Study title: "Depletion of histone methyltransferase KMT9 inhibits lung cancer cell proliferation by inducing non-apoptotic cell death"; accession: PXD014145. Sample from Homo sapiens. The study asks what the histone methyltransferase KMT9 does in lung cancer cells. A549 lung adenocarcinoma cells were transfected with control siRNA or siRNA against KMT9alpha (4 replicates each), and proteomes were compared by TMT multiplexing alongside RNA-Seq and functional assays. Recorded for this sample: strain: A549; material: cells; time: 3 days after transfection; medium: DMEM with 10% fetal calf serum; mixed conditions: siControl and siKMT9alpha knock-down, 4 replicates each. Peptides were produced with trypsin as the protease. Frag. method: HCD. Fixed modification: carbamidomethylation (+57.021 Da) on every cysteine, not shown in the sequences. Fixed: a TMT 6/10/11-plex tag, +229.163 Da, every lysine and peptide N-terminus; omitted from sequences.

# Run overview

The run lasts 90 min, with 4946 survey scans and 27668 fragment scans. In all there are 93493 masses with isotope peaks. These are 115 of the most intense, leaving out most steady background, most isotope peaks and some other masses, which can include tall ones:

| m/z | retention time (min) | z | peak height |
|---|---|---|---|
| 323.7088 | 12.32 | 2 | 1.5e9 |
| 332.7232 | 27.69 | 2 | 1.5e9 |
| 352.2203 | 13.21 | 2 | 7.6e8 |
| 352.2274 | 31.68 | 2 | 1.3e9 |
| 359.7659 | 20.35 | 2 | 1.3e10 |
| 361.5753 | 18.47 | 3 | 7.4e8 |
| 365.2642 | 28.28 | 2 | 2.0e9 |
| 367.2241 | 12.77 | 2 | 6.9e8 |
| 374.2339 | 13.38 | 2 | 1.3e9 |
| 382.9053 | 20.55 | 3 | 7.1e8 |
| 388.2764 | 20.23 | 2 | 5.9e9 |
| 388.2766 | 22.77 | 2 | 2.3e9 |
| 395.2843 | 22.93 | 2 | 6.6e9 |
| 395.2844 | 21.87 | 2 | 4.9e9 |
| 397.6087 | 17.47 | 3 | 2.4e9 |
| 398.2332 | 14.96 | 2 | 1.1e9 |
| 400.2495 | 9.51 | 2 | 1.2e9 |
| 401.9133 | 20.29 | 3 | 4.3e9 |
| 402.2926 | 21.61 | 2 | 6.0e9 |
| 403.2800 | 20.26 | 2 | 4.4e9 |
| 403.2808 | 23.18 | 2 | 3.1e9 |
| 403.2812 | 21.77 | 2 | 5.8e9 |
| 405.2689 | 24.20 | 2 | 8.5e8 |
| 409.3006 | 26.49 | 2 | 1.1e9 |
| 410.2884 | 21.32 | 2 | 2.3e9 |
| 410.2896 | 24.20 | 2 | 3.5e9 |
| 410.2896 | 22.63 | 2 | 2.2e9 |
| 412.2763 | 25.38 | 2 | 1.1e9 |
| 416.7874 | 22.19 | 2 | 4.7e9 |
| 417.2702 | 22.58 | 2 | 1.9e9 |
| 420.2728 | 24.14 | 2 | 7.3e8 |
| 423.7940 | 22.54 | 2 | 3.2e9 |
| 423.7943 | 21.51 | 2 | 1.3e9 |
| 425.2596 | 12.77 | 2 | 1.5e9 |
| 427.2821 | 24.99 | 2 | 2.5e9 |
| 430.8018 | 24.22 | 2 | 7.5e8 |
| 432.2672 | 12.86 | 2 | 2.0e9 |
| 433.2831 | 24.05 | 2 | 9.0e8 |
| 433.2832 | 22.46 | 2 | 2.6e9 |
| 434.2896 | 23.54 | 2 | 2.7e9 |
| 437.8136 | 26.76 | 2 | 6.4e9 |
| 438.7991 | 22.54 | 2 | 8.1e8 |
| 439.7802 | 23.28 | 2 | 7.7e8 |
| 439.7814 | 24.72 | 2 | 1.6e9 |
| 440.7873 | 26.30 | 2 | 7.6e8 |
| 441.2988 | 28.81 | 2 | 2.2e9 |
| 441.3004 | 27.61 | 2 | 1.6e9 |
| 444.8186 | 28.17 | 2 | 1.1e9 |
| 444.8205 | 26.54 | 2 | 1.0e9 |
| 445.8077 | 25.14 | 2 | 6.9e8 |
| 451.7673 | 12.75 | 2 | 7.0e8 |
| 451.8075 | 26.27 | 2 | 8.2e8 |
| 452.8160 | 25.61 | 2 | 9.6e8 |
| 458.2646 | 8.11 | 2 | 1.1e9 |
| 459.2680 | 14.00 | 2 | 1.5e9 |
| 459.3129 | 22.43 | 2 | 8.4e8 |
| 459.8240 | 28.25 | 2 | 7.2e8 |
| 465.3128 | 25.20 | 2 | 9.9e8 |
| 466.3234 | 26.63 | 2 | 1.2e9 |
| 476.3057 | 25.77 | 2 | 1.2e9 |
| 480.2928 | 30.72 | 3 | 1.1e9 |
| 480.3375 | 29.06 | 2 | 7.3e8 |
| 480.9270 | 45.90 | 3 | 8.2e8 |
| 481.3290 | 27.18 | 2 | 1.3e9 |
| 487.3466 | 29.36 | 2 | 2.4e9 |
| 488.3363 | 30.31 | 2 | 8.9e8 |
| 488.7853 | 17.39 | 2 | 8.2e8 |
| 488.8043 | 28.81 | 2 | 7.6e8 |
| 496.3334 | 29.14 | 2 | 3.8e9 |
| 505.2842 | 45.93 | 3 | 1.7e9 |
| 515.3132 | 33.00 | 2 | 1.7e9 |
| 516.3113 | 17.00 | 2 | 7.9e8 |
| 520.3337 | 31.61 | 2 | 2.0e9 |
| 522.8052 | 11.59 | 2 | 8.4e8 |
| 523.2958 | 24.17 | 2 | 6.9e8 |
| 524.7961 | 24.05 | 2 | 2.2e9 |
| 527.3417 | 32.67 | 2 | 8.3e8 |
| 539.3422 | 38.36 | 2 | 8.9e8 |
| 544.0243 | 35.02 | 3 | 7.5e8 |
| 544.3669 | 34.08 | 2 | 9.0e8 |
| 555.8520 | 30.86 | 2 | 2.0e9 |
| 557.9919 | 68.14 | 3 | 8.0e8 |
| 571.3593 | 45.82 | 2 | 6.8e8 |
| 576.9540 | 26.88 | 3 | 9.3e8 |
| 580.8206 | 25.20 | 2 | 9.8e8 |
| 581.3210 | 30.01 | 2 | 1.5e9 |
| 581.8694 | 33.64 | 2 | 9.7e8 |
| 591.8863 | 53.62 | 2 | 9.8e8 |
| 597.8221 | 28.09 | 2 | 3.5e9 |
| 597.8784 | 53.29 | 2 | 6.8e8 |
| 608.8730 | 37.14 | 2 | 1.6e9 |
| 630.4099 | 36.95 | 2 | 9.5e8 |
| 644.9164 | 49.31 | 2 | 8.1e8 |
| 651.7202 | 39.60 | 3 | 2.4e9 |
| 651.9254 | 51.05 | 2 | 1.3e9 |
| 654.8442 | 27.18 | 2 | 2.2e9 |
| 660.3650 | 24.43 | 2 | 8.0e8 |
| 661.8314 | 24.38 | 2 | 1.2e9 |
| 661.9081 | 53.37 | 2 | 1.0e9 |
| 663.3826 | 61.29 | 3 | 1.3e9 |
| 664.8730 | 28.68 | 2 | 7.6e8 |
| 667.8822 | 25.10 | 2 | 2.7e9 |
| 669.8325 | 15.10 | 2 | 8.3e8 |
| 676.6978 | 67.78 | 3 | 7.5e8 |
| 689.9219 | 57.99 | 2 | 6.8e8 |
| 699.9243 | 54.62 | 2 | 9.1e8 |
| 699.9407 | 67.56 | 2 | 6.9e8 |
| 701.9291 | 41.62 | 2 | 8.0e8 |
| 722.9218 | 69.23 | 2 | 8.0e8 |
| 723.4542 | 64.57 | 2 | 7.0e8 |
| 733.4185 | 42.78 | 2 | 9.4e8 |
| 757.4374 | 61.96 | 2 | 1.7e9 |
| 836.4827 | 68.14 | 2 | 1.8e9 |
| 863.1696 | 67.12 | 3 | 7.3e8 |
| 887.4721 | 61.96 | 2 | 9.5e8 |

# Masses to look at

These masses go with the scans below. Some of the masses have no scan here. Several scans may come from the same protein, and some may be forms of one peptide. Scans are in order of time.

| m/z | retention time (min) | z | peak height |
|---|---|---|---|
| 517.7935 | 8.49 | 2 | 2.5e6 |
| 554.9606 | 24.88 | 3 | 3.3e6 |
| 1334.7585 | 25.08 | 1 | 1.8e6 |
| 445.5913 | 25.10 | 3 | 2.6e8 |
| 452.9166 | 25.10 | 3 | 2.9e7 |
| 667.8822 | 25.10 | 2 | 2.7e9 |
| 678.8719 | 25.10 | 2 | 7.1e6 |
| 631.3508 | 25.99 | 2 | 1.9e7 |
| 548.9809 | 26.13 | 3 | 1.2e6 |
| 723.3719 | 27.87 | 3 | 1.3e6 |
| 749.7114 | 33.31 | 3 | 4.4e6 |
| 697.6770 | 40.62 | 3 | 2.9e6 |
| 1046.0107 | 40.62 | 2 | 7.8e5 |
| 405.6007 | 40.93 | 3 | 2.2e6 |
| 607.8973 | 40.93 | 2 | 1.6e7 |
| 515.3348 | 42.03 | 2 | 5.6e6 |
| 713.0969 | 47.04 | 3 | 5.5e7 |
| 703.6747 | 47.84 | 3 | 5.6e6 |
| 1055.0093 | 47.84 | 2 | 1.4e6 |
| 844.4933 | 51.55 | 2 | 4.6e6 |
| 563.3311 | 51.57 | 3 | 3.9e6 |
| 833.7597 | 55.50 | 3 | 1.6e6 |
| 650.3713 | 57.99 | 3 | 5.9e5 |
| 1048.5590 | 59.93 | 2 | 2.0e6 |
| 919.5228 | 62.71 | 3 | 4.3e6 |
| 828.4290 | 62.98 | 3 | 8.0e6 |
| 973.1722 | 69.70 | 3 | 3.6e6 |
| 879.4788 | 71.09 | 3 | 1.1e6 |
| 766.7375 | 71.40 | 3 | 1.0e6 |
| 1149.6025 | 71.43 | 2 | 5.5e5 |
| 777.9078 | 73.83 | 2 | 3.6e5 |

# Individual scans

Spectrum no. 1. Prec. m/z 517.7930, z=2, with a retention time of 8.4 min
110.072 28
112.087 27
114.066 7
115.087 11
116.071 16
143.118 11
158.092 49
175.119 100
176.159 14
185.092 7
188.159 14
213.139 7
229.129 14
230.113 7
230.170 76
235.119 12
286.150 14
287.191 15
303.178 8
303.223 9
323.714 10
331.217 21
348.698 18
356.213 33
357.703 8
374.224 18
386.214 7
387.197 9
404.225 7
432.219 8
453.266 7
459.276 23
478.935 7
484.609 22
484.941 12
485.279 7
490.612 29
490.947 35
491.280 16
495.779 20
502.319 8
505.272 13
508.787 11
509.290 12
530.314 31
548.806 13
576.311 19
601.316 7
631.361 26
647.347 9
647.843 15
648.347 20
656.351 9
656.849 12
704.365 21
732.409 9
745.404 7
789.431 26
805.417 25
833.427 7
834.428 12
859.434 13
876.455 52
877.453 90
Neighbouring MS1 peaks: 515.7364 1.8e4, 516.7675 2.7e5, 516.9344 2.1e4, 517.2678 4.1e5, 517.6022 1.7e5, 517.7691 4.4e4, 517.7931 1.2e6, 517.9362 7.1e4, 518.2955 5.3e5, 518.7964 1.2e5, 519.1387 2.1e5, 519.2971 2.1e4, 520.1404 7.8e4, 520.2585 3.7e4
Assignment: TQATTGAR
Estimated probability: 0.99
Close rivals: n/a
Annotated peaks: 112.087 (immonium R-NH3), 158.092 (y1-NH3), 175.119 (y1), 229.129 (y2-NH3), 230.113 (TGA internal), 230.170 (cleaved tag), 286.150 (y3-NH3), 303.178 (y3), 303.223 (a1), 331.217 (b1), 386.214 (y4-H2O), 387.197 (y4-NH3), 404.225 (y4), 459.276 (b2), 502.319 (a3), 505.272 (y5), 508.787 (parent-H2O²⁺), 509.290 (parent-H2O²⁺ iso1), 530.314 (b3), 576.311 (y6), 631.361 (b4), 704.365 (y7), 732.409 (b5), 789.431 (b6)

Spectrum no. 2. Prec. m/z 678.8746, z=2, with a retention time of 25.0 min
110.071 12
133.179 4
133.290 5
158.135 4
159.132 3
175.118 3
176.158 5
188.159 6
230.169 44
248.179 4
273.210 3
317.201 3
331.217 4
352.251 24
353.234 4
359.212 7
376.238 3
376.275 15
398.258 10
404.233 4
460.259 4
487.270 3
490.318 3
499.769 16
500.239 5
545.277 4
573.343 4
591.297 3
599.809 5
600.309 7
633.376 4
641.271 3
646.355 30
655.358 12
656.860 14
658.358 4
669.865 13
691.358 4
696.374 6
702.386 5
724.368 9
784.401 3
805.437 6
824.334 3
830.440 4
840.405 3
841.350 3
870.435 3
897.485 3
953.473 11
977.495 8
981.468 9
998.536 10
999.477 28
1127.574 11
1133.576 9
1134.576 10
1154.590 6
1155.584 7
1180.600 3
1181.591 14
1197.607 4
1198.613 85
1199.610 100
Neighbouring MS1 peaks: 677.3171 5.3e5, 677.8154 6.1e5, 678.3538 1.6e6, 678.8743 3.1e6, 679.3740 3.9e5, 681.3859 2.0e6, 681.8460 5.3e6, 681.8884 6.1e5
Assignment: ETIEQEK and a sodium ion in place of a proton (+21.982 Da), position not fixed by the fragments
Estimated probability: 0.90
Close rivals: n/a
Annotated peaks: 230.169 (cleaved tag), 331.217 (a1), 359.212 (b1), 376.275 (y1), 460.259 (b2), 499.769 (y6²⁺), 573.343 (b3), 655.358 (y3), 669.865 (parent-H2O²⁺), 702.386 (b4), 784.401 (y4), 830.440 (b5), 897.485 (y5), 953.473 (a6), 981.468 (b6), 998.536 (y6)

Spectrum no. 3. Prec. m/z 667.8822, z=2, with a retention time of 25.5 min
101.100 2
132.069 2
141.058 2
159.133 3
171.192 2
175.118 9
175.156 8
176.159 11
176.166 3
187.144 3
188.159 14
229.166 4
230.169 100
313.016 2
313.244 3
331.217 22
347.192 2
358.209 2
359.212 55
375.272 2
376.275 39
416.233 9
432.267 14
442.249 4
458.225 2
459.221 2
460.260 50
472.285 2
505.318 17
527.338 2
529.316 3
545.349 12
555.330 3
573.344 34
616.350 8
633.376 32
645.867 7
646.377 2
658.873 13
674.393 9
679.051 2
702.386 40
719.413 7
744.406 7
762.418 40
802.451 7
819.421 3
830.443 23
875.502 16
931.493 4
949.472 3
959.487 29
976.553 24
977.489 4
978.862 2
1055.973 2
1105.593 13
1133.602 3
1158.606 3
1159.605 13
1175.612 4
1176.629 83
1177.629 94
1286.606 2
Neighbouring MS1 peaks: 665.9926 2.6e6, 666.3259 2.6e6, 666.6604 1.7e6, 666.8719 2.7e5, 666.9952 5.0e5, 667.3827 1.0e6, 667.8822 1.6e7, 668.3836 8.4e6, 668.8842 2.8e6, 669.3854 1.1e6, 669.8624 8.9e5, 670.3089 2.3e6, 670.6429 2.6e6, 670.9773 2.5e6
Compared with scan 2, the neutral mass is about 21.98 Da lighter. Recurring here: that scan's b1, b2, b3, b4, b5 and y1. Moved by the same mass: scan 2's b6 to 959.487, y3 to 633.376, y4 to 762.418, y5 to 875.502, y6 to 976.553.
Assignment: ETIEQEK
Estimated probability: 0.99
Close rivals: n/a
Annotated peaks: 230.169 (cleaved tag), 331.217 (a1), 359.212 (b1), 376.275 (y1), 432.267 (a2), 442.249 (b2-H2O), 460.260 (b2), 505.318 (y2), 545.349 (a3), 555.330 (b3-H2O), 573.344 (b3), 616.350 (y3-NH3), 633.376 (y3), 658.873 (parent-H2O²⁺), 674.393 (a4), 702.386 (b4), 744.406 (y4-H2O), 762.418 (y4), 802.451 (a5), 830.443 (b5), 875.502 (y5), 931.493 (a6), 959.487 (b6), 976.553 (y6)

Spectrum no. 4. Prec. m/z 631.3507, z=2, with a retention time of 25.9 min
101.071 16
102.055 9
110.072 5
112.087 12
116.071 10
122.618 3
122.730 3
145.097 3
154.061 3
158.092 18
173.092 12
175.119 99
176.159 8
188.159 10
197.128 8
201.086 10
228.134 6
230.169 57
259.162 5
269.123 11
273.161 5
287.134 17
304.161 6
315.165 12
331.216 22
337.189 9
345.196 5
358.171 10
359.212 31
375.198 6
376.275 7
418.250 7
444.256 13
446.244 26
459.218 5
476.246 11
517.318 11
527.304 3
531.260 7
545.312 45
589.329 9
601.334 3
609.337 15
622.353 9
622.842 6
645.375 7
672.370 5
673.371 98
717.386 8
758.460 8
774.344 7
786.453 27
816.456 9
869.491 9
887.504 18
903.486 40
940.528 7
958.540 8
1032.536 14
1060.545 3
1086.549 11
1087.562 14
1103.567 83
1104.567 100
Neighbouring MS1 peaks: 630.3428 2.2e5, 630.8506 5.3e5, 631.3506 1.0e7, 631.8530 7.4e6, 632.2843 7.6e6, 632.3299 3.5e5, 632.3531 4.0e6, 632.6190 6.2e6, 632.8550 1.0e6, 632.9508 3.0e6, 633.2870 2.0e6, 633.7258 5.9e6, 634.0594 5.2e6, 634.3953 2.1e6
Assignment: ESVQITAER
Estimated probability: 0.99
Close rivals: n/a
Annotated peaks: 101.071 (immonium Q), 102.055 (immonium E), 112.087 (immonium R-NH3), 145.097 (TA-CO internal), 158.092 (y1-NH3), 173.092 (TA internal), 175.119 (y1), 201.086 (AE internal), 228.134 (VQ internal), 230.169 (cleaved tag), 287.134 (y2-NH3), 304.161 (y2), 315.165 (SVQ internal), 331.216 (a1), 358.171 (y3-NH3), 359.212 (b1), 375.198 (y3), 418.250 (a2), 446.244 (b2), 459.218 (y4-NH3), 476.246 (y4), 517.318 (a3), 527.304 (b3-H2O), 545.312 (b3), 589.329 (y5), 622.842 (parent-NH3²⁺), 645.375 (a4), 673.371 (b4), 717.386 (y6), 758.460 (a5), 786.453 (b5), 816.456 (y7), 869.491 (b6-H2O), 887.504 (b6), 903.486 (y8), 940.528 (b7-H2O), 958.540 (b7)

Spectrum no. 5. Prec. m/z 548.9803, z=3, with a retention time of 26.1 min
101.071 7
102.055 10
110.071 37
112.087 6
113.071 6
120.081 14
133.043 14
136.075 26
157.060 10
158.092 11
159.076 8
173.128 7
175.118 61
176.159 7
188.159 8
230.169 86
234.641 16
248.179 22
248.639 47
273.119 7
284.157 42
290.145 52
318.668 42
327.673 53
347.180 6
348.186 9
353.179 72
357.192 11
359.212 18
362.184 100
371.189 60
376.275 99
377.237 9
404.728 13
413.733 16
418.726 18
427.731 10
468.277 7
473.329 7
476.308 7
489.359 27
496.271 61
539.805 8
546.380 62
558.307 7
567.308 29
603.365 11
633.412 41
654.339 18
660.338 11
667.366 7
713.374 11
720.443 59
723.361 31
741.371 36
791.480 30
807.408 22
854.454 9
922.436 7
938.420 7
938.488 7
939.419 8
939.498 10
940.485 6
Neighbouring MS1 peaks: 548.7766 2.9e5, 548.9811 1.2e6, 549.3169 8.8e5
Assignment: EHASSLASSGLK
Estimated probability: 0.99
Close rivals: n/a
Annotated peaks: 102.055 (immonium E), 110.071 (immonium H), 159.076 (AS internal), 230.169 (cleaved tag), 248.639 (b2²⁺), 284.157 (b3²⁺), 318.668 (b4-H2O²⁺), 327.673 (b4²⁺), 359.212 (b1), 362.184 (b5-H2O²⁺), 371.189 (b5²⁺), 376.275 (y1), 418.726 (b6-H2O²⁺), 427.731 (b6²⁺), 468.277 (a2), 489.359 (y2), 496.271 (b2), 546.380 (y3), 567.308 (b3), 633.412 (y4), 654.339 (b4), 713.374 (a5), 720.443 (y5), 723.361 (b5-H2O), 741.371 (b5), 791.480 (y6), 854.454 (b6)

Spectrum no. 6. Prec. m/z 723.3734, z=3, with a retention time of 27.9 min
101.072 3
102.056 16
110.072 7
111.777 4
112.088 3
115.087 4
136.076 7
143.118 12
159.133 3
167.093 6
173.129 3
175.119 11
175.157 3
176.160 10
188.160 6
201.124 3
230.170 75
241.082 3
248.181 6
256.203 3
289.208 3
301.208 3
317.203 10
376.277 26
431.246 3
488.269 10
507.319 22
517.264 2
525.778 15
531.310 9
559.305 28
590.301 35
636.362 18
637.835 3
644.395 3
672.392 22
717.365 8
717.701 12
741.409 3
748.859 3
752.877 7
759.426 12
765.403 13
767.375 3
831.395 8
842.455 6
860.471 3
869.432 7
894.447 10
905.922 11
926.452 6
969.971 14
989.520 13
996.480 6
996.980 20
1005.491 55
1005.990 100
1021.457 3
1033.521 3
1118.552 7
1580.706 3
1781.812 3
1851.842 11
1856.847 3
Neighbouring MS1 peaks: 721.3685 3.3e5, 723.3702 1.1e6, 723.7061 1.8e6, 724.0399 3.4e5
Assignment: SNGALSTEEREEEMK
Estimated probability: 0.90
Close rivals: n/a
Annotated peaks: 102.056 (immonium E), 112.088 (immonium R-NH3), 173.129 (LS-CO internal), 201.124 (LS internal), 230.170 (cleaved tag), 289.208 (a1), 317.203 (b1), 376.277 (y1), 431.246 (b2), 488.269 (b3), 507.319 (y2), 517.264 (y6-NH3²⁺), 525.778 (y6²⁺), 531.310 (a4), 559.305 (b4), 590.301 (y7²⁺), 636.362 (y3), 637.835 (b10²⁺), 644.395 (a5), 672.392 (b5), 717.365 (parent-H2O³⁺), 717.701 (parent-NH3³⁺), 741.409 (b6-H2O), 748.859 (y10²⁺), 759.426 (b6), 765.403 (y4), 831.395 (b13²⁺), 842.455 (b7-H2O), 860.471 (b7), 869.432 (y13²⁺), 894.447 (y5), 926.452 (y14²⁺), 989.520 (b8), 1033.521 (y6-NH3), 1118.552 (b9)

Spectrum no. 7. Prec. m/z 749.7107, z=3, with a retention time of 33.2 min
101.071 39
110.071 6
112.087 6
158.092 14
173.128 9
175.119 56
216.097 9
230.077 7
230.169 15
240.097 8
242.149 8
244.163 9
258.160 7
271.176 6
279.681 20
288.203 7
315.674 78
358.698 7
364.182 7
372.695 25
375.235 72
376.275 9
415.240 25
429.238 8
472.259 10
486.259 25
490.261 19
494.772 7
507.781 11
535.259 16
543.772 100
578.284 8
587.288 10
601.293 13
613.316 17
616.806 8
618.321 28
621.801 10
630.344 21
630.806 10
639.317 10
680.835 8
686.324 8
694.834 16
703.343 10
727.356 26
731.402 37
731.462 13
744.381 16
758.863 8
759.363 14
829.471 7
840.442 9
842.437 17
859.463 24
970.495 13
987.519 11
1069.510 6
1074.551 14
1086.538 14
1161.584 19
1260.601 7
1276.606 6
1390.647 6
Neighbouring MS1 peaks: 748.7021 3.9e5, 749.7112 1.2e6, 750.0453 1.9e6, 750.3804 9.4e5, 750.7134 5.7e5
Assignment: REDNLNDSSQQLQDSLR
Estimated probability: 0.99
Close rivals: n/a
Annotated peaks: 101.071 (immonium Q), 112.087 (immonium R-NH3), 158.092 (y1-NH3), 175.119 (y1), 216.097 (SQ internal), 230.077 (DN internal), 230.169 (cleaved tag), 242.149 (QL internal), 258.160 (b2²⁺), 271.176 (y2-NH3), 288.203 (y2), 315.674 (b3²⁺), 364.182 (b4-NH3²⁺), 372.695 (b4²⁺), 375.235 (y3), 429.238 (b5²⁺), 486.259 (b6²⁺), 490.261 (y4), 535.259 (b7-NH3²⁺), 543.772 (b7²⁺), 578.284 (b8-H2O²⁺), 587.288 (b8²⁺), 601.293 (y5-NH3), 613.316 (b3-NH3), 618.321 (y5), 621.801 (b9-H2O²⁺), 630.344 (b3), 630.806 (b9²⁺), 686.324 (b10-NH3²⁺), 694.834 (b10²⁺), 727.356 (b4-NH3), 731.402 (y6), 744.381 (b4), 758.863 (b11²⁺), 759.363 (b11²⁺ iso1), 840.442 (b5-NH3), 842.437 (y7-NH3), 859.463 (y7), 970.495 (y8-NH3), 987.519 (y8), 1069.510 (b7-NH3), 1074.551 (y9), 1086.538 (b7), 1161.584 (y10), 1260.601 (b9), 1276.606 (y11), 1390.647 (y12)

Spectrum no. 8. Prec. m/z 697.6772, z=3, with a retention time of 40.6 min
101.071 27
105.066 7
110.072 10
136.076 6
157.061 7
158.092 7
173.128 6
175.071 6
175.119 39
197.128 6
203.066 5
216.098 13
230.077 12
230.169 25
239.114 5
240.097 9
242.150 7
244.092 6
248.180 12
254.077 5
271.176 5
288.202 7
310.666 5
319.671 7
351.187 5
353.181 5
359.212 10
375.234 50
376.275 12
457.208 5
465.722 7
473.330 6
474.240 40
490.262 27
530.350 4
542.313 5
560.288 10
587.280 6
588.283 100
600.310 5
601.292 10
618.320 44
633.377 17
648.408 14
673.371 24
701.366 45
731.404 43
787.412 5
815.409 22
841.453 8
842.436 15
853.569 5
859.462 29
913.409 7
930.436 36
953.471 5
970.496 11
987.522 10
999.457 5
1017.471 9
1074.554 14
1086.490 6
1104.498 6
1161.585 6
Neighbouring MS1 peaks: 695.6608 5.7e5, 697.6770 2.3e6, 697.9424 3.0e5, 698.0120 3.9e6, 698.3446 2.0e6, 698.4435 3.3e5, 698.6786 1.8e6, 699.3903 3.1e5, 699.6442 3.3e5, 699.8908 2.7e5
Compared with scan 7, this peptide measures about 156.10 Da lighter. Recurring here: that scan's y3, y4, y5, y6, y7, y8, y9 and y10. Moved by the same mass: scan 7's b3 to 474.240 (b2 here), b4 to 588.283 (b3 here), b7 to 930.436 (b6 here), b9 to 1104.498 (b8 here).
Assignment: EDNLNDSSQQLQDSLR
Estimated probability: 0.99
Close rivals: n/a
Annotated peaks: 101.071 (immonium Q), 157.061 (SS-H2O internal), 158.092 (y1-NH3), 175.071 (SS internal), 175.119 (y1), 203.066 (DS internal), 216.098 (SQ internal), 230.077 (DN internal), 230.169 (cleaved tag), 242.150 (QL internal), 244.092 (QD internal), 271.176 (y2-NH3), 288.202 (y2), 359.212 (b1), 375.234 (y3), 474.240 (b2), 490.262 (y4), 560.288 (a3), 588.283 (b3), 600.310 (y5-H2O), 601.292 (y5-NH3), 618.320 (y5), 673.371 (a4), 701.366 (b4), 731.404 (y6), 787.412 (a5), 815.409 (b5), 841.453 (y7-H2O), 842.436 (y7-NH3), 859.462 (y7), 913.409 (b6-NH3), 930.436 (b6), 970.496 (y8-NH3), 987.522 (y8), 999.457 (b7-H2O), 1017.471 (b7), 1074.554 (y9), 1086.490 (b8-H2O), 1104.498 (b8), 1161.585 (y10)

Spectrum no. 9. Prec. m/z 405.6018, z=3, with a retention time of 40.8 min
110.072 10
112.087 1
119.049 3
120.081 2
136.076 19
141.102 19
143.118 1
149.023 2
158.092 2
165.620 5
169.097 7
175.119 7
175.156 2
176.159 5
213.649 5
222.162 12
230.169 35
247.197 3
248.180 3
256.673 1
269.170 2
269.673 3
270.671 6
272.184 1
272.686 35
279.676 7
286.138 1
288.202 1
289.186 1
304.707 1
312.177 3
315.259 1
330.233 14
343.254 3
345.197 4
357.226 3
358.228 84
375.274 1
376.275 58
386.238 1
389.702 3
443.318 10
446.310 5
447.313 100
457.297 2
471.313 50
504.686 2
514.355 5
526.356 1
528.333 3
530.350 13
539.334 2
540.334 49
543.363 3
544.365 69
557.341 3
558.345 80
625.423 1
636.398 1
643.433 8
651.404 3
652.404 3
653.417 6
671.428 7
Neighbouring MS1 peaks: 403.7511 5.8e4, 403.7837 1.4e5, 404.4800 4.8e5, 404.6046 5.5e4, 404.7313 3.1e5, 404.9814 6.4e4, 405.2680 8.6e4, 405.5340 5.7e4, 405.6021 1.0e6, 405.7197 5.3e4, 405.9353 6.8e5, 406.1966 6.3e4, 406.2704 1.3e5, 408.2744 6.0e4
Assignment: QISLPAK
Estimated probability: 0.99
Close rivals: n/a
Annotated peaks: 141.102 (PA-CO internal), 169.097 (PA internal), 230.169 (cleaved tag), 272.686 (y3²⁺), 330.233 (a1), 358.228 (b1), 376.275 (y1), 443.318 (a2), 447.313 (y2), 471.313 (b2), 526.356 (y3-H2O), 530.350 (a3), 540.334 (b3-H2O), 544.365 (y3), 558.345 (b3), 643.433 (a4), 653.417 (b4-H2O), 671.428 (b4)

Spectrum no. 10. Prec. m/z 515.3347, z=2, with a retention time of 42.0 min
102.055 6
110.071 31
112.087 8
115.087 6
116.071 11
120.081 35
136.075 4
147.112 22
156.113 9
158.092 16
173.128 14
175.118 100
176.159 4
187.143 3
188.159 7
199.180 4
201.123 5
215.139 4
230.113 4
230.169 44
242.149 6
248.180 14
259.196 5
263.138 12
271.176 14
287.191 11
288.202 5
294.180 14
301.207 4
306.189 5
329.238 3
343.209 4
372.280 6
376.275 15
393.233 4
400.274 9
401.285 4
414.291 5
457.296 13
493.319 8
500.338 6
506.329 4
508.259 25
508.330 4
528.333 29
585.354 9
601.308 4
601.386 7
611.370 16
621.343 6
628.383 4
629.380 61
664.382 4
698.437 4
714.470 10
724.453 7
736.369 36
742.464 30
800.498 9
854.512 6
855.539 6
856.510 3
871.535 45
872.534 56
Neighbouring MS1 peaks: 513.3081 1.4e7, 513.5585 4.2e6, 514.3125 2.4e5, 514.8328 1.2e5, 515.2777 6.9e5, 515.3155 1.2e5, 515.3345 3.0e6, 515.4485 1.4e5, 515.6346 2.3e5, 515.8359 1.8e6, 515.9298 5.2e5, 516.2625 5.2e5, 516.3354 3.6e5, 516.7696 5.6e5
Assignment: GLGATLLR
Estimated probability: 0.99
Close rivals: n/a
Annotated peaks: 112.087 (immonium R-NH3), 158.092 (y1-NH3), 175.118 (y1), 230.113 (GAT internal), 230.169 (cleaved tag), 242.149 (LGA internal), 259.196 (a1), 271.176 (y2-NH3), 287.191 (b1), 288.202 (y2), 372.280 (a2), 400.274 (b2), 401.285 (y3), 457.296 (b3), 500.338 (a4), 506.329 (parent-H2O²⁺), 528.333 (b4), 601.386 (a5), 611.370 (b5-H2O), 629.380 (b5), 714.470 (a6), 724.453 (b6-H2O), 742.464 (b6)

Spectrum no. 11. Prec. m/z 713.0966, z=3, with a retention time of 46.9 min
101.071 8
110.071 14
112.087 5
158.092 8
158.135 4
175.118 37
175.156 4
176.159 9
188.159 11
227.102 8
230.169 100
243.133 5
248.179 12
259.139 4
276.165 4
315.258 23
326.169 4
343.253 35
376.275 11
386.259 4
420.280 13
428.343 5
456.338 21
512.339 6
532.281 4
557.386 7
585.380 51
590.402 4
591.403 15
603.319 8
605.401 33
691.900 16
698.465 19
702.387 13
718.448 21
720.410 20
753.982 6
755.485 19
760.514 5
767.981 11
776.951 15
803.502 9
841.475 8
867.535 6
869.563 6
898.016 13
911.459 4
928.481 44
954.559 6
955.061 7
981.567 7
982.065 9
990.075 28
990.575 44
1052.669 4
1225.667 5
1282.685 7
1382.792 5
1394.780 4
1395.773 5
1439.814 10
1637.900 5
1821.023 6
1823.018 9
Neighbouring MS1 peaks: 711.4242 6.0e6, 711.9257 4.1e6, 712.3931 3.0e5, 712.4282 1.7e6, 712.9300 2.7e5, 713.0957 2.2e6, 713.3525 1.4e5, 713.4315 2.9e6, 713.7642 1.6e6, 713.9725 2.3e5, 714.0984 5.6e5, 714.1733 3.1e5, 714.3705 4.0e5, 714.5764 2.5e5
Assignment: LLELGPKPEVAQQTR
Estimated probability: 0.99
Close rivals: n/a
Annotated peaks: 101.071 (immonium Q), 112.087 (immonium R-NH3), 158.092 (y1-NH3), 175.118 (y1), 227.102 (PE internal), 230.169 (cleaved tag), 243.133 (LE internal), 259.139 (y2-NH3), 276.165 (y2), 315.258 (a1), 326.169 (PEV internal), 343.253 (b1), 428.343 (a2), 456.338 (b2), 512.339 (GPK internal), 532.281 (y4), 557.386 (a3), 585.380 (b3), 603.319 (y5), 605.401 (b7²⁺), 691.900 (y10²⁺), 698.465 (b4), 702.387 (y6), 718.448 (b9²⁺), 720.410 (y11²⁺), 755.485 (b5), 767.981 (b10²⁺), 776.951 (y12²⁺), 803.502 (b11²⁺), 841.475 (y13²⁺), 867.535 (b12²⁺), 898.016 (y14²⁺), 911.459 (y8-NH3), 928.481 (y8), 1382.792 (y10), 1439.814 (y11)

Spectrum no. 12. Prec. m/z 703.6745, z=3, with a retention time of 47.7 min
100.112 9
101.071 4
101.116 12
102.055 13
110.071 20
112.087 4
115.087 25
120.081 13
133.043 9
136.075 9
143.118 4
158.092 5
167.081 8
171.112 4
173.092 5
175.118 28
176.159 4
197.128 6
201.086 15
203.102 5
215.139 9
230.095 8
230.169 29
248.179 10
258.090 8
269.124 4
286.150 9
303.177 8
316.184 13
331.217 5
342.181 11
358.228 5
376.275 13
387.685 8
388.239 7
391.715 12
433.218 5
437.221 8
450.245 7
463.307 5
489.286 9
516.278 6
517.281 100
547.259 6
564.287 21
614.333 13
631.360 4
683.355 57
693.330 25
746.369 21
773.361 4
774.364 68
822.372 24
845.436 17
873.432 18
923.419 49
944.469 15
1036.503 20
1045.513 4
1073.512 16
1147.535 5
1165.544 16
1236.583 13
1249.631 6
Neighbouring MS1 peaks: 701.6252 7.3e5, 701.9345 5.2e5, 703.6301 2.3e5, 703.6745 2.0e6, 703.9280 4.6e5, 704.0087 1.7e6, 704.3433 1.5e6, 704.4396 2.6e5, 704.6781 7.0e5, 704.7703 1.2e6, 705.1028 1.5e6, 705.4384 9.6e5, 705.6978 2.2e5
Assignment: TGEPCVAELTEENFQR
Estimated probability: 0.99
Close rivals: n/a
Annotated peaks: 101.071 (immonium Q), 102.055 (immonium E), 112.087 (immonium R-NH3), 120.081 (immonium F), 133.043 (immonium C(cam)), 143.118 (VA-CO internal), 158.092 (y1-NH3), 171.112 (VA internal), 173.092 (AE-CO internal), 175.118 (y1), 197.128 (LT-H2O internal), 201.086 (AE internal), 215.139 (LT internal), 230.095 (PC-CO internal), 230.169 (cleaved tag), 258.090 (PC internal), 286.150 (y2-NH3), 303.177 (y2), 331.217 (b1), 388.239 (b2), 433.218 (y3-NH3), 450.245 (y3), 489.286 (a3), 517.281 (b3), 547.259 (y4-NH3), 564.287 (y4), 614.333 (b4), 693.330 (y5), 746.369 (a5), 774.364 (b5), 822.372 (y6), 845.436 (a6), 873.432 (b6), 923.419 (y7), 944.469 (b7), 1036.503 (y8), 1045.513 (a8), 1073.512 (b8), 1147.535 (y9-H2O), 1165.544 (y9), 1236.583 (y10)

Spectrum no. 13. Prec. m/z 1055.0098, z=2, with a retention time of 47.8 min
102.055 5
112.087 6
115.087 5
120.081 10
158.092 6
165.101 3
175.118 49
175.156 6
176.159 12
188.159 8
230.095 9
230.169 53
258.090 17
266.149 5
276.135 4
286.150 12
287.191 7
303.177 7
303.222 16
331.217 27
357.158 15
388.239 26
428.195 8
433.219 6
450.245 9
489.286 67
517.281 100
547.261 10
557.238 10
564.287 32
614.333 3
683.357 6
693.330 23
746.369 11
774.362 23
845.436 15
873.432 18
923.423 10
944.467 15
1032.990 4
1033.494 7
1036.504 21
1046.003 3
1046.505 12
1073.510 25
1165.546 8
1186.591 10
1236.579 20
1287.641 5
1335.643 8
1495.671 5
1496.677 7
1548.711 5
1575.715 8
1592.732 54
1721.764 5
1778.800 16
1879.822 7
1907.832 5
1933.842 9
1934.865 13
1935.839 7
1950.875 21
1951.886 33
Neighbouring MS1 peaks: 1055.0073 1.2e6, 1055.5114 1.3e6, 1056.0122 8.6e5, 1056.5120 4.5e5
Same neutral mass as scan 12, at another charge and at about the same time. Shared peaks include scan 12's y2, y3, y4, y5, y7, y8, y9 and y10.
Assignment: TGEPCVAELTEENFQR
Estimated probability: 0.99
Close rivals: n/a
Annotated peaks: 102.055 (immonium E), 112.087 (immonium R-NH3), 120.081 (immonium F), 158.092 (y1-NH3), 175.118 (y1), 230.095 (PC-CO internal), 230.169 (cleaved tag), 258.090 (PC internal), 276.135 (FQ internal), 286.150 (y2-NH3), 303.177 (y2), 303.222 (a1), 331.217 (b1), 357.158 (PCV internal), 388.239 (b2), 428.195 (PCVA internal), 433.219 (y3-NH3), 450.245 (y3), 489.286 (a3), 517.281 (b3), 547.261 (y4-NH3), 557.238 (PCVAE internal), 564.287 (y4), 614.333 (b4), 693.330 (y5), 746.369 (a5), 774.362 (b5), 845.436 (a6), 873.432 (b6), 923.423 (y7), 944.467 (b7), 1036.504 (y8), 1046.003 (parent-H2O²⁺), 1073.510 (b8), 1165.546 (y9), 1186.591 (b9), 1236.579 (y10), 1287.641 (b10), 1335.643 (y11), 1495.671 (y12), 1496.677 (y12 iso1), 1575.715 (y13-NH3), 1592.732 (y13), 1721.764 (y14), 1778.800 (y15)

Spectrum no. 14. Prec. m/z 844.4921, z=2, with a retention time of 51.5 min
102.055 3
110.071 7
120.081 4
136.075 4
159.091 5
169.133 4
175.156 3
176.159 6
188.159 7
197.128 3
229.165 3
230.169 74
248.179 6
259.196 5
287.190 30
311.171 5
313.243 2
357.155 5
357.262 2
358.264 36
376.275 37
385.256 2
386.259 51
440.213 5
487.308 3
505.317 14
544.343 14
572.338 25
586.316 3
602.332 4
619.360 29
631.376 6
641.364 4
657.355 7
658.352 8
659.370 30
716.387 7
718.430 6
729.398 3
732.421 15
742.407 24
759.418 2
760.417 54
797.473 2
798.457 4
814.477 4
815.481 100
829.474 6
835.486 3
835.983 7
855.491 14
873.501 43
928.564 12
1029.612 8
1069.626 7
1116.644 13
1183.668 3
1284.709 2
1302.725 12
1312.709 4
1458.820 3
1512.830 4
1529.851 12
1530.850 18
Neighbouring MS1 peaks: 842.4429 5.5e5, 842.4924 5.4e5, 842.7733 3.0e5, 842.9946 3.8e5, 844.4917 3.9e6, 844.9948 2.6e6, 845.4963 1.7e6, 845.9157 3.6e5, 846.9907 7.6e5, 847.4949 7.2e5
Assignment: GVWSTLPVNEK
Estimated probability: 0.99
Close rivals: n/a
Annotated peaks: 102.055 (immonium E), 159.091 (immonium W), 169.133 (PV-CO internal), 197.128 (PV internal), 230.169 (cleaved tag), 259.196 (a1), 287.190 (b1), 311.171 (PVN internal), 358.264 (a2), 376.275 (y1), 386.259 (b2), 440.213 (PVNE internal), 487.308 (y2-H2O), 505.317 (y2), 544.343 (a3), 572.338 (b3), 602.332 (y3-NH3), 619.360 (y3), 631.376 (a4), 641.364 (b4-H2O), 659.370 (b4), 718.430 (y4), 732.421 (a5), 742.407 (b5-H2O), 760.417 (b5), 797.473 (y5-H2O), 798.457 (y5-NH3), 815.481 (y5), 835.486 (parent-H2O²⁺), 835.983 (parent-NH3²⁺), 855.491 (b6-H2O), 873.501 (b6), 928.564 (y6), 1029.612 (y7), 1069.626 (b8), 1116.644 (y8), 1183.668 (b9), 1284.709 (y9-H2O), 1302.725 (y9), 1312.709 (b10)

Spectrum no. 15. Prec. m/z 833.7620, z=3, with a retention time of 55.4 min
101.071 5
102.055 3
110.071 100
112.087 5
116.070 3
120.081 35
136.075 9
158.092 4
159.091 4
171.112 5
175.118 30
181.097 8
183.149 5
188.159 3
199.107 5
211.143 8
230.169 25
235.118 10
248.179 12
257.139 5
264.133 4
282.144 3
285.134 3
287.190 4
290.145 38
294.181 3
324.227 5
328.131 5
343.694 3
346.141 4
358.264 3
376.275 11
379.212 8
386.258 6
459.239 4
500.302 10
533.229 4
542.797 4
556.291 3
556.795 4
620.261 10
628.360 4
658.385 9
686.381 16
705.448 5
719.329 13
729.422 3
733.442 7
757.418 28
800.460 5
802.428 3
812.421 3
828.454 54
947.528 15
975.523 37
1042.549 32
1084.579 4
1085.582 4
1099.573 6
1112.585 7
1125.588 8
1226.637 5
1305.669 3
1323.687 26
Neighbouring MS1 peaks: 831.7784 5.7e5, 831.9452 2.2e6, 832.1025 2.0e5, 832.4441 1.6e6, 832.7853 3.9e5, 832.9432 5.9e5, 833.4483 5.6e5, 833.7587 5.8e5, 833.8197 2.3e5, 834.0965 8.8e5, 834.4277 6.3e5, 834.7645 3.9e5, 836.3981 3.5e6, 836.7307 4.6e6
Assignment: GVNWAAFHPTM[Oxidation]PLIVSGADDR
Estimated probability: 0.99
Close rivals: n/a
Annotated peaks: 110.071 (immonium H), 112.087 (immonium R-NH3), 120.081 (immonium F), 158.092 (y1-NH3), 159.091 (immonium W), 171.112 (PT-CO internal), 175.118 (y1), 181.097 (PT-H2O internal), 183.149 (PL-CO internal), 199.107 (PT internal), 211.143 (PL internal), 230.169 (cleaved tag), 235.118 (HP internal), 257.139 (FH-CO internal), 285.134 (FH internal), 287.190 (b1), 290.145 (y2), 324.227 (PLI internal), 328.131 (PTM[Oxidation]-H2O internal), 346.141 (PTM[Oxidation] internal), 358.264 (a2), 386.258 (b2), 500.302 (b3), 533.229 (y5), 556.795 (b8²⁺), 620.261 (y6), 658.385 (a4), 686.381 (b4), 719.329 (y7), 729.422 (a5), 757.418 (b5), 800.460 (a6), 812.421 (parent-CH4SO³⁺), 828.454 (b6), 947.528 (a7), 975.523 (b7), 1042.549 (y10), 1084.579 (a8), 1085.582 (a8 iso1), 1112.585 (b8), 1125.588 (y11-CH4SO), 1226.637 (y12-CH4SO), 1323.687 (y13-CH4SO)

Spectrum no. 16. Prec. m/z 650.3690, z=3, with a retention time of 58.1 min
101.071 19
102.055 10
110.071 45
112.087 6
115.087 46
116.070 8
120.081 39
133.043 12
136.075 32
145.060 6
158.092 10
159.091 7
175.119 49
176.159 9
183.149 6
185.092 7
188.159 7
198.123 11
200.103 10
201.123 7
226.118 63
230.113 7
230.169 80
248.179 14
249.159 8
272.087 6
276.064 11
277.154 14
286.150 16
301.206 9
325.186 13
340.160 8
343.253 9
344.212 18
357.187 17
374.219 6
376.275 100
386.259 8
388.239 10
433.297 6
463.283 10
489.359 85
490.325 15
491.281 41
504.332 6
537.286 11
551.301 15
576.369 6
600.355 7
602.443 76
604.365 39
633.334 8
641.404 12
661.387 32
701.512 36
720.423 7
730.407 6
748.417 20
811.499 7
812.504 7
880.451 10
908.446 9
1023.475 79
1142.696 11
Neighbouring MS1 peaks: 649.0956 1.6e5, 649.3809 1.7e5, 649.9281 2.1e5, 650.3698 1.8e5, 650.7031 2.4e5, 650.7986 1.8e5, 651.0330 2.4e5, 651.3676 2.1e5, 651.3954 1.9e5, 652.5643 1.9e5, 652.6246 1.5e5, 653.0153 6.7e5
Assignment: NFLGSCDPQVILK
Estimated probability: 0.99
Close rivals: n/a
Annotated peaks: 101.071 (immonium Q), 120.081 (immonium F), 133.043 (immonium C(cam)), 145.060 (GS internal), 198.123 (PQ-CO internal), 226.118 (PQ internal), 230.169 (cleaved tag), 276.064 (CD internal), 325.186 (PQV internal), 344.212 (b1), 376.275 (y1), 463.283 (a2), 489.359 (y2), 491.281 (b2), 576.369 (a3), 602.443 (y3), 604.365 (b3), 661.387 (b4), 701.512 (y4), 720.423 (a5), 730.407 (b5-H2O), 748.417 (b5), 880.451 (a6), 908.446 (b6), 1023.475 (b7)

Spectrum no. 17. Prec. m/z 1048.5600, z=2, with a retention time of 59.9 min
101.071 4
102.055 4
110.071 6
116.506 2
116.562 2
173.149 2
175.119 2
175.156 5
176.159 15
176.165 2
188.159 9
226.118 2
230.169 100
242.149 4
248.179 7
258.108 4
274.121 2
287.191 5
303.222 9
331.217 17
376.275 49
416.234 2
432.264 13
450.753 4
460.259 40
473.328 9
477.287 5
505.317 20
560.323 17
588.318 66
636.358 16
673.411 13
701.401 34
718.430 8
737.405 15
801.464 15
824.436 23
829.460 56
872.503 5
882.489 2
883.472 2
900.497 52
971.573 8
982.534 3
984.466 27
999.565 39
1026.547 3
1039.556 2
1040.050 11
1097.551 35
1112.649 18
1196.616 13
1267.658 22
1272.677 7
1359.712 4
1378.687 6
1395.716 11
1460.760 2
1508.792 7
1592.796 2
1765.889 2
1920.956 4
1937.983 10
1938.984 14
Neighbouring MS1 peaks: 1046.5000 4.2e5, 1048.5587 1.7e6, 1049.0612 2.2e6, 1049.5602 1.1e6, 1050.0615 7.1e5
Assignment: TEQLQAVLCSTMEK
Estimated probability: 0.99
Close rivals: n/a
Annotated peaks: 101.071 (immonium Q), 102.055 (immonium E), 230.169 (cleaved tag), 242.149 (QL internal), 258.108 (EQ internal), 274.121 (LC internal), 303.222 (a1), 331.217 (b1), 376.275 (y1), 432.264 (a2), 460.259 (b2), 505.317 (y2), 560.323 (a3), 588.318 (b3), 636.358 (y3), 673.411 (a4), 701.401 (b4), 737.405 (y4), 801.464 (a5), 824.436 (y5), 829.460 (b5), 872.503 (a6), 882.489 (b6-H2O), 900.497 (b6), 971.573 (a7), 982.534 (b7-NH3), 984.466 (y6), 999.565 (b7), 1039.556 (parent-H2O²⁺), 1040.050 (parent-NH3²⁺), 1097.551 (y7), 1112.649 (b8), 1196.616 (y8), 1267.658 (y9), 1272.677 (b9), 1359.712 (b10), 1378.687 (y10-NH3), 1395.716 (y10), 1460.760 (b11), 1508.792 (y11), 1765.889 (y13)

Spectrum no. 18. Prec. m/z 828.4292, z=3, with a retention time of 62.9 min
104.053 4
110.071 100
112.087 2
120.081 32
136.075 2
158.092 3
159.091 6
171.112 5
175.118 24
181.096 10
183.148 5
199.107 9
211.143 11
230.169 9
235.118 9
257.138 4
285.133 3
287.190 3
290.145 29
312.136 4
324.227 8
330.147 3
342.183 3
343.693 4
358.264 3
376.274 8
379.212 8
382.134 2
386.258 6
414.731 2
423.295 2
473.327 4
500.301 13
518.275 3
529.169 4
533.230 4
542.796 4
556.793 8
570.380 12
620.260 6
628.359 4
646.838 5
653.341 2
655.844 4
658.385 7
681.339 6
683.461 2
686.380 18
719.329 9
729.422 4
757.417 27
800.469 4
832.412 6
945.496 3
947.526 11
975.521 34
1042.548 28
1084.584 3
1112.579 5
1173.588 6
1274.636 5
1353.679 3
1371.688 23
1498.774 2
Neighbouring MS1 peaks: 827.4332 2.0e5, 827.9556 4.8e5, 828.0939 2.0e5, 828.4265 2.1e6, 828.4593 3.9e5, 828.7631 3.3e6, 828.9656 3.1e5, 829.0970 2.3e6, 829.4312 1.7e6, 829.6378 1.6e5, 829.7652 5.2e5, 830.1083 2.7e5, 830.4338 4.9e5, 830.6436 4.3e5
Against scan 15, this peptide measures about 16.00 Da lighter. The peaks in common include that scan's b8, b8²⁺, y1, y2, y5, y6, y7 and y10.
Assignment: GVNWAAFHPTMPLIVSGADDR
Estimated probability: 0.99
Close rivals: n/a
Annotated peaks: 104.053 (immonium M), 110.071 (immonium H), 112.087 (immonium R-NH3), 120.081 (immonium F), 158.092 (y1-NH3), 159.091 (immonium W), 171.112 (PT-CO internal), 175.118 (y1), 181.096 (PT-H2O internal), 183.148 (PL-CO internal), 199.107 (PT internal), 211.143 (PL internal), 230.169 (cleaved tag), 235.118 (HP internal), 257.138 (FH-CO internal), 285.133 (FH internal), 287.190 (b1), 290.145 (y2), 312.136 (PTM-H2O internal), 324.227 (PLI internal), 330.147 (PTM internal), 342.183 (MPL internal), 358.264 (a2), 386.258 (b2), 423.295 (PLIV internal), 500.301 (b3), 533.230 (y5), 556.793 (b8²⁺), 620.260 (y6), 646.838 (b10-H2O²⁺), 655.844 (b10²⁺), 658.385 (a4), 686.380 (b4), 719.329 (y7), 729.422 (a5), 757.417 (b5), 832.412 (y8), 945.496 (y9), 947.526 (a7), 975.521 (b7), 1042.548 (y10), 1084.584 (a8), 1112.579 (b8), 1173.588 (y11), 1274.636 (y12), 1353.679 (y13-H2O), 1371.688 (y13)

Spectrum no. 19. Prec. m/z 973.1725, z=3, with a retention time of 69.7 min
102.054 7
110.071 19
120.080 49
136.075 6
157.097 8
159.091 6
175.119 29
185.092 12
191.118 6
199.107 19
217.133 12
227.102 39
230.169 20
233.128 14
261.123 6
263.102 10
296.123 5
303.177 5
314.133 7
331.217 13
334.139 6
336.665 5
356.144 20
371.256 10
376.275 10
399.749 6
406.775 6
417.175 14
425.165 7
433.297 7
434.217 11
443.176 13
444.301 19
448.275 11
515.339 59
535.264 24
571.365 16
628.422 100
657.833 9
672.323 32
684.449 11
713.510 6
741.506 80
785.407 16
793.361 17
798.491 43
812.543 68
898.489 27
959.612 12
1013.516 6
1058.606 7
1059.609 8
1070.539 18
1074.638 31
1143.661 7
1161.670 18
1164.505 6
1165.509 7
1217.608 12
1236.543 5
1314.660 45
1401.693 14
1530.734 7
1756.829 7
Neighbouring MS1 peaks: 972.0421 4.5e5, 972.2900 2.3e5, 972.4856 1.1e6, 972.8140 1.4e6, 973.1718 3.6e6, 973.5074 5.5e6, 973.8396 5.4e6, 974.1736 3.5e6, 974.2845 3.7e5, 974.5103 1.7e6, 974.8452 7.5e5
Assignment: TLALLAFDSPEESPFGDLLHTMQR
Estimated probability: 0.99
Close rivals: n/a
Annotated peaks: 102.054 (immonium E), 110.071 (immonium H), 120.080 (immonium F), 157.097 (SP-CO internal), 175.119 (y1), 185.092 (SP internal), 199.107 (PE-CO internal), 227.102 (PE internal), 230.169 (cleaved tag), 263.102 (FD internal), 296.123 (SPE-H2O internal), 303.177 (y2), 314.133 (SPE internal), 331.217 (b1), 334.139 (AFD internal), 336.665 (y5²⁺), 356.144 (PEE internal), 417.175 (PFGD internal), 434.217 (y3), 443.176 (SPEE internal), 444.301 (b2), 515.339 (b3), 535.264 (y4), 628.422 (b4), 657.833 (y11²⁺), 672.323 (y5), 713.510 (a5), 741.506 (b5), 785.407 (y6), 812.543 (b6), 898.489 (y7), 959.612 (b7), 1013.516 (y8), 1070.539 (y9), 1074.638 (b8), 1143.661 (b9-H2O), 1161.670 (b9), 1217.608 (y10), 1314.660 (y11), 1401.693 (y12), 1530.734 (y13), 1756.829 (y15)

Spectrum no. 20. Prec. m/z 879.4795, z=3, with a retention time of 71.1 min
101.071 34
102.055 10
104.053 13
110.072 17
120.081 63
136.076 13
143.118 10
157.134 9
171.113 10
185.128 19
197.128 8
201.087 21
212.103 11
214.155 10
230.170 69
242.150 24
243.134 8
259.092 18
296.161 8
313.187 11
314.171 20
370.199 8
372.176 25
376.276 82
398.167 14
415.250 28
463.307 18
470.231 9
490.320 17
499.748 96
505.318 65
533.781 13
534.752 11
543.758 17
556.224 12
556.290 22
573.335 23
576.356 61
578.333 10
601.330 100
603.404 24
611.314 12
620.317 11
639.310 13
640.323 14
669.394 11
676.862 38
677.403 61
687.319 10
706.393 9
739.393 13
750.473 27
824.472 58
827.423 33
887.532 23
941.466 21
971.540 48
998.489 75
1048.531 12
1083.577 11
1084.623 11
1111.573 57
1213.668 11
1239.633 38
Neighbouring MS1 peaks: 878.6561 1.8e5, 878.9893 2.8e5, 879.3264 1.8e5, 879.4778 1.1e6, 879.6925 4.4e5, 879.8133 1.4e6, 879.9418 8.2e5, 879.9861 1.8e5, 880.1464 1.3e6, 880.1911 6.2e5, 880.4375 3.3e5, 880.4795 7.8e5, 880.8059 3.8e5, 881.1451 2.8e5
Assignment: ANWPENGLQLAEIFFTAEK
Estimated probability: 0.99
Close rivals: n/a
Annotated peaks: 101.071 (immonium Q), 102.055 (immonium E), 120.081 (immonium F), 143.118 (GL-CO internal), 157.134 (LA-CO internal), 171.113 (GL internal), 185.128 (LA internal), 201.087 (AE internal), 214.155 (LQ-CO internal), 230.170 (cleaved tag), 242.150 (LQ internal), 243.134 (EI internal), 296.161 (LAE-H2O internal), 313.187 (QLA internal), 314.171 (LAE internal), 376.276 (y1), 398.167 (PENG internal), 415.250 (b2), 505.318 (y2), 573.335 (a3), 576.356 (y3), 601.330 (b3), 639.310 (PENGLQ internal), 677.403 (y4), 824.472 (y5), 827.423 (b5), 941.466 (b6), 971.540 (y6), 998.489 (b7), 1083.577 (a8), 1084.623 (y7), 1111.573 (b8), 1213.668 (y8), 1239.633 (b9)

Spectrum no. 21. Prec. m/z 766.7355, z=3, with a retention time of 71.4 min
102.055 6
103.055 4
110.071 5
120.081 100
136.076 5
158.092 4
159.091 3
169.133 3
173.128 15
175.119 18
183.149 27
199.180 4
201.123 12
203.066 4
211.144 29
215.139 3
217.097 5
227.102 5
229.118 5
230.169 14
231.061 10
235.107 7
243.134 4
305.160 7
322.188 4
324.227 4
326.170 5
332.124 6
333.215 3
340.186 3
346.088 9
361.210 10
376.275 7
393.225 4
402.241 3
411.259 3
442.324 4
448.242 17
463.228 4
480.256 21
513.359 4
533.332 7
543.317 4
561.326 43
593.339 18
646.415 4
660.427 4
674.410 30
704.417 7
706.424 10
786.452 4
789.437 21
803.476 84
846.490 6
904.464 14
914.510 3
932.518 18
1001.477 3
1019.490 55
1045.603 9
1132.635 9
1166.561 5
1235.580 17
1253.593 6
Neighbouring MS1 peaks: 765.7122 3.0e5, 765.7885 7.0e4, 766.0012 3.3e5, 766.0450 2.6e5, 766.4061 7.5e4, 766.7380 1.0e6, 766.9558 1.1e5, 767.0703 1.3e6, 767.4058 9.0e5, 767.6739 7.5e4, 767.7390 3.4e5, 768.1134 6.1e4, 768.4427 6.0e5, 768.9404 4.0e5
Assignment: MSLIDDDFSLEPLISAFR
Estimated probability: 0.99
Close rivals: n/a
Annotated peaks: 102.055 (immonium E), 120.081 (immonium F), 158.092 (y1-NH3), 173.128 (SL-CO internal), 175.119 (y1), 183.149 (PL-CO internal), 201.123 (SL internal), 203.066 (DD-CO internal), 211.144 (PL internal), 215.139 (LE-CO internal), 217.097 (FS-H2O internal), 227.102 (EP internal), 229.118 (ID internal), 230.169 (cleaved tag), 231.061 (DD internal), 235.107 (FS internal), 243.134 (LE internal), 305.160 (y2-NH3), 322.188 (y2), 324.227 (PLI internal), 333.215 (a1), 340.186 (LEP internal), 346.088 (DDD internal), 361.210 (b1), 393.225 (y3), 402.241 (y7²⁺), 411.259 (PLIS internal), 448.242 (b2), 463.228 (y4-NH3), 480.256 (y4), 533.332 (a3), 543.317 (b3-H2O), 561.326 (b3), 593.339 (y5), 646.415 (a4), 674.410 (b4), 706.424 (y6), 786.452 (y7-NH3), 789.437 (b5), 803.476 (y7), 904.464 (b6), 914.510 (y8-H2O), 932.518 (y8), 1001.477 (b7-H2O), 1019.490 (b7), 1045.603 (y9), 1132.635 (y10), 1166.561 (b8), 1235.580 (b9-H2O), 1253.593 (b9)

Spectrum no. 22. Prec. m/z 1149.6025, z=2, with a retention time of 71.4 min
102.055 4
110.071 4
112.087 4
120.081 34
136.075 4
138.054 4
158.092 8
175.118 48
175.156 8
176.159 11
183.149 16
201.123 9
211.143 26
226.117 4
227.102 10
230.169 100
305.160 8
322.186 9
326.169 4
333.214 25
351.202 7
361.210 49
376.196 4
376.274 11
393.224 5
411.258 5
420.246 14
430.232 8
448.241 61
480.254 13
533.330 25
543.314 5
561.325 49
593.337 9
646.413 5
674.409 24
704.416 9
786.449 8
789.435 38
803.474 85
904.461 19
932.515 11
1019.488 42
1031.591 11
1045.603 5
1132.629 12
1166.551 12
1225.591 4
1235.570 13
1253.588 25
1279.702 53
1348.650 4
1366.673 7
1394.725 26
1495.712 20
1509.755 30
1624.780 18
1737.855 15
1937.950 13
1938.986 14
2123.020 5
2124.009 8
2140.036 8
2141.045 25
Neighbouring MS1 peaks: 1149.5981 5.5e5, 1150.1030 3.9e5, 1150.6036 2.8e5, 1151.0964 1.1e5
The same neutral mass as scan 21, in a different charge state and at about the same time. The peaks in common include scan 21's y2, y3, y4, y5, y7, y8, y9 and y10.
Assignment: MSLIDDDFSLEPLISAFR
Estimated probability: 0.99
Close rivals: n/a
Annotated peaks: 102.055 (immonium E), 112.087 (immonium R-NH3), 120.081 (immonium F), 158.092 (y1-NH3), 175.118 (y1), 183.149 (PL-CO internal), 201.123 (SL internal), 211.143 (PL internal), 227.102 (EP internal), 230.169 (cleaved tag), 305.160 (y2-NH3), 322.186 (y2), 333.214 (a1), 361.210 (b1), 376.196 (y3-NH3), 393.224 (y3), 411.258 (PLIS internal), 420.246 (a2), 430.232 (b2-H2O), 448.241 (b2), 480.254 (y4), 533.330 (a3), 543.314 (b3-H2O), 561.325 (b3), 593.337 (y5), 646.413 (a4), 674.409 (b4), 786.449 (y7-NH3), 789.435 (b5), 803.474 (y7), 904.461 (b6), 932.515 (y8), 1019.488 (b7), 1045.603 (y9), 1132.629 (y10), 1166.551 (b8), 1225.591 (a9), 1235.570 (b9-H2O), 1253.588 (b9), 1279.702 (y11), 1348.650 (b10-H2O), 1366.673 (b10), 1394.725 (y12), 1495.712 (b11), 1509.755 (y13), 1624.780 (y14), 1737.855 (y15)

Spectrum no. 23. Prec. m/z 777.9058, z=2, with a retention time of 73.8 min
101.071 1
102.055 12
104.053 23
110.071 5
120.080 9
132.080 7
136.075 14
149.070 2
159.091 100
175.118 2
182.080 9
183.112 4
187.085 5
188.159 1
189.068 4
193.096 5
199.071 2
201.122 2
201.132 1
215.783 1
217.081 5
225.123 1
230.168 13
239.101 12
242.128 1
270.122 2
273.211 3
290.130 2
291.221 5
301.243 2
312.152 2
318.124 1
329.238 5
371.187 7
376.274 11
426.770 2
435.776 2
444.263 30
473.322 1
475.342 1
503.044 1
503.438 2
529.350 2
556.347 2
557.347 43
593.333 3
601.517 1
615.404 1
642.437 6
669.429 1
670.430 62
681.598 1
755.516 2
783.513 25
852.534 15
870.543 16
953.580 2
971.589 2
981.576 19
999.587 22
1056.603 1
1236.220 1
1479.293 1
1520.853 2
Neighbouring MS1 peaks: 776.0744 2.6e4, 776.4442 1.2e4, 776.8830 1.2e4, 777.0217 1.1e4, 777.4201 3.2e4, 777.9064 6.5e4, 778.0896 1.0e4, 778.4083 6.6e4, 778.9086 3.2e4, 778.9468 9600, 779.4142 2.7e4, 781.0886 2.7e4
Assignment: VDIIISEWMGY
Estimated probability: 0.99
Close rivals: n/a
Annotated peaks: 102.055 (immonium E), 104.053 (immonium M), 136.075 (immonium Y), 159.091 (immonium W), 182.080 (y1), 183.112 (IS-H2O internal), 189.068 (MG internal), 199.071 (SE-H2O internal), 201.122 (IS internal), 217.081 (SE internal), 230.168 (cleaved tag), 239.101 (y2), 290.130 (WM-CO internal), 301.243 (a1), 318.124 (WM internal), 329.238 (b1), 444.263 (b2), 529.350 (a3), 557.347 (b3), 642.437 (a4), 670.430 (b4), 755.516 (a5), 783.513 (b5), 852.534 (b6-H2O), 870.543 (b6), 971.589 (a7), 981.576 (b7-H2O), 999.587 (b7)

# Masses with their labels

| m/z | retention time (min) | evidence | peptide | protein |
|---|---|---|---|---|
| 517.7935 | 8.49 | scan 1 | TQATTGAR | GPRASP2 |
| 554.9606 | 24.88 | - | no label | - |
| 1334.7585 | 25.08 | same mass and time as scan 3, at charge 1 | ETIEQEK | TMSB4X (or a close relative) |
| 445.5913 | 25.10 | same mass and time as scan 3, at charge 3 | ETIEQEK | TMSB4X (or a close relative) |
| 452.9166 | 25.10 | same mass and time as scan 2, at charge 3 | ETIEQEK and a sodium ion in place of a proton (+21.982 Da), position not fixed by the fragments | TMSB4X (or a close relative) |
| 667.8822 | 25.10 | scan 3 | ETIEQEK | TMSB4X (or a close relative) |
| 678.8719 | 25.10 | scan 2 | ETIEQEK with a sodium ion in place of a proton (+21.982 Da); the site is not settled | TMSB4X (or a close relative) |
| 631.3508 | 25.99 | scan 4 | ESVQITAER | ERC1 |
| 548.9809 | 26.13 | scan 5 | EHASSLASSGLK | ERC1 |
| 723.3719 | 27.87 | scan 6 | SNGALSTEEREEEMK | ERC1 |
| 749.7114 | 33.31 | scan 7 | REDNLNDSSQQLQDSLR | ERC1 |
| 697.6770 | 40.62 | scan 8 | EDNLNDSSQQLQDSLR | ERC1 |
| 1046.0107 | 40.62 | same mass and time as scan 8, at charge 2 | EDNLNDSSQQLQDSLR | ERC1 |
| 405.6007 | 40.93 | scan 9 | QISLPAK | SLC25A22 |
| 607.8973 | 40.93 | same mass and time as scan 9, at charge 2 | QISLPAK | SLC25A22 |
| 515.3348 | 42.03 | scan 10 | GLGATLLR | SLC25A22 (or a close relative) |
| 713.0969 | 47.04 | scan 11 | LLELGPKPEVAQQTR | COPA |
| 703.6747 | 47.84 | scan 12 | TGEPCVAELTEENFQR | ERC1 |
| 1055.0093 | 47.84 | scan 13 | TGEPCVAELTEENFQR | ERC1 |
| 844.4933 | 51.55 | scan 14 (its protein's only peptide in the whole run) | GVWSTLPVNEK | YTHDC1 (rests on one peptide) |
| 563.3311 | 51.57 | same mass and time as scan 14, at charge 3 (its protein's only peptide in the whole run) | GVWSTLPVNEK | YTHDC1 (rests on one peptide) |
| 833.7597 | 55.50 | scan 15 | GVNWAAFHPTM[Oxidation]PLIVSGADDR | COPA |
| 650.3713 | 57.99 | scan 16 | NFLGSCDPQVILK | KNTC1 |
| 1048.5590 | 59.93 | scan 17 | TEQLQAVLCSTMEK | WDR18 |
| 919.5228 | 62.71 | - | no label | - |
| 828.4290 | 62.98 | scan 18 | GVNWAAFHPTMPLIVSGADDR | COPA |
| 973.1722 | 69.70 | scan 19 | TLALLAFDSPEESPFGDLLHTMQR | GID8 |
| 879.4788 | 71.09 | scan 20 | ANWPENGLQLAEIFFTAEK | KNTC1 |
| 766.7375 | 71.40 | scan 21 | MSLIDDDFSLEPLISAFR | GPRASP2 |
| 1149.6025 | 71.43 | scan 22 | MSLIDDDFSLEPLISAFR | GPRASP2 |
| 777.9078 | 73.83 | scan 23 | VDIIISEWMGY | PRMT1 (or a close relative) |

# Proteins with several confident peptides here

- Scans 1, 21 and 22: 2 peptides of G-protein coupled receptor-associated sorting protein 2 (GPRASP2, Q96D09). These scans cover residues 42-49 and 796-813 of its 838 residues.
- Scans 4, 5, 6, 7, 8, 12 and 13: 6 peptides of ELKS/Rab6-interacting/CAST family member 1 (ERC1, Q8IUD2). These scans cover residues 254-269, 410-424, 680-691, 817-833 and 848-856 of its 1116 residues.
- Scans 9 and 10: 2 peptides of Mitochondrial glutamate carrier 1 (SLC25A22, Q9H936). These scans cover residues 5-11 and 189-196 of its 323 residues. 1 of the peptides could also come from a close relative.
- Scans 11, 15 and 18: 2 peptides of Coatomer subunit alpha (COPA, P53621). These scans cover residues 207-227 and 1128-1142 of its 1224 residues.
- Scans 16 and 20: 2 peptides of Kinetochore-associated protein 1 (KNTC1, P50748). These scans cover residues 640-658 and 2094-2106 of its 2209 residues.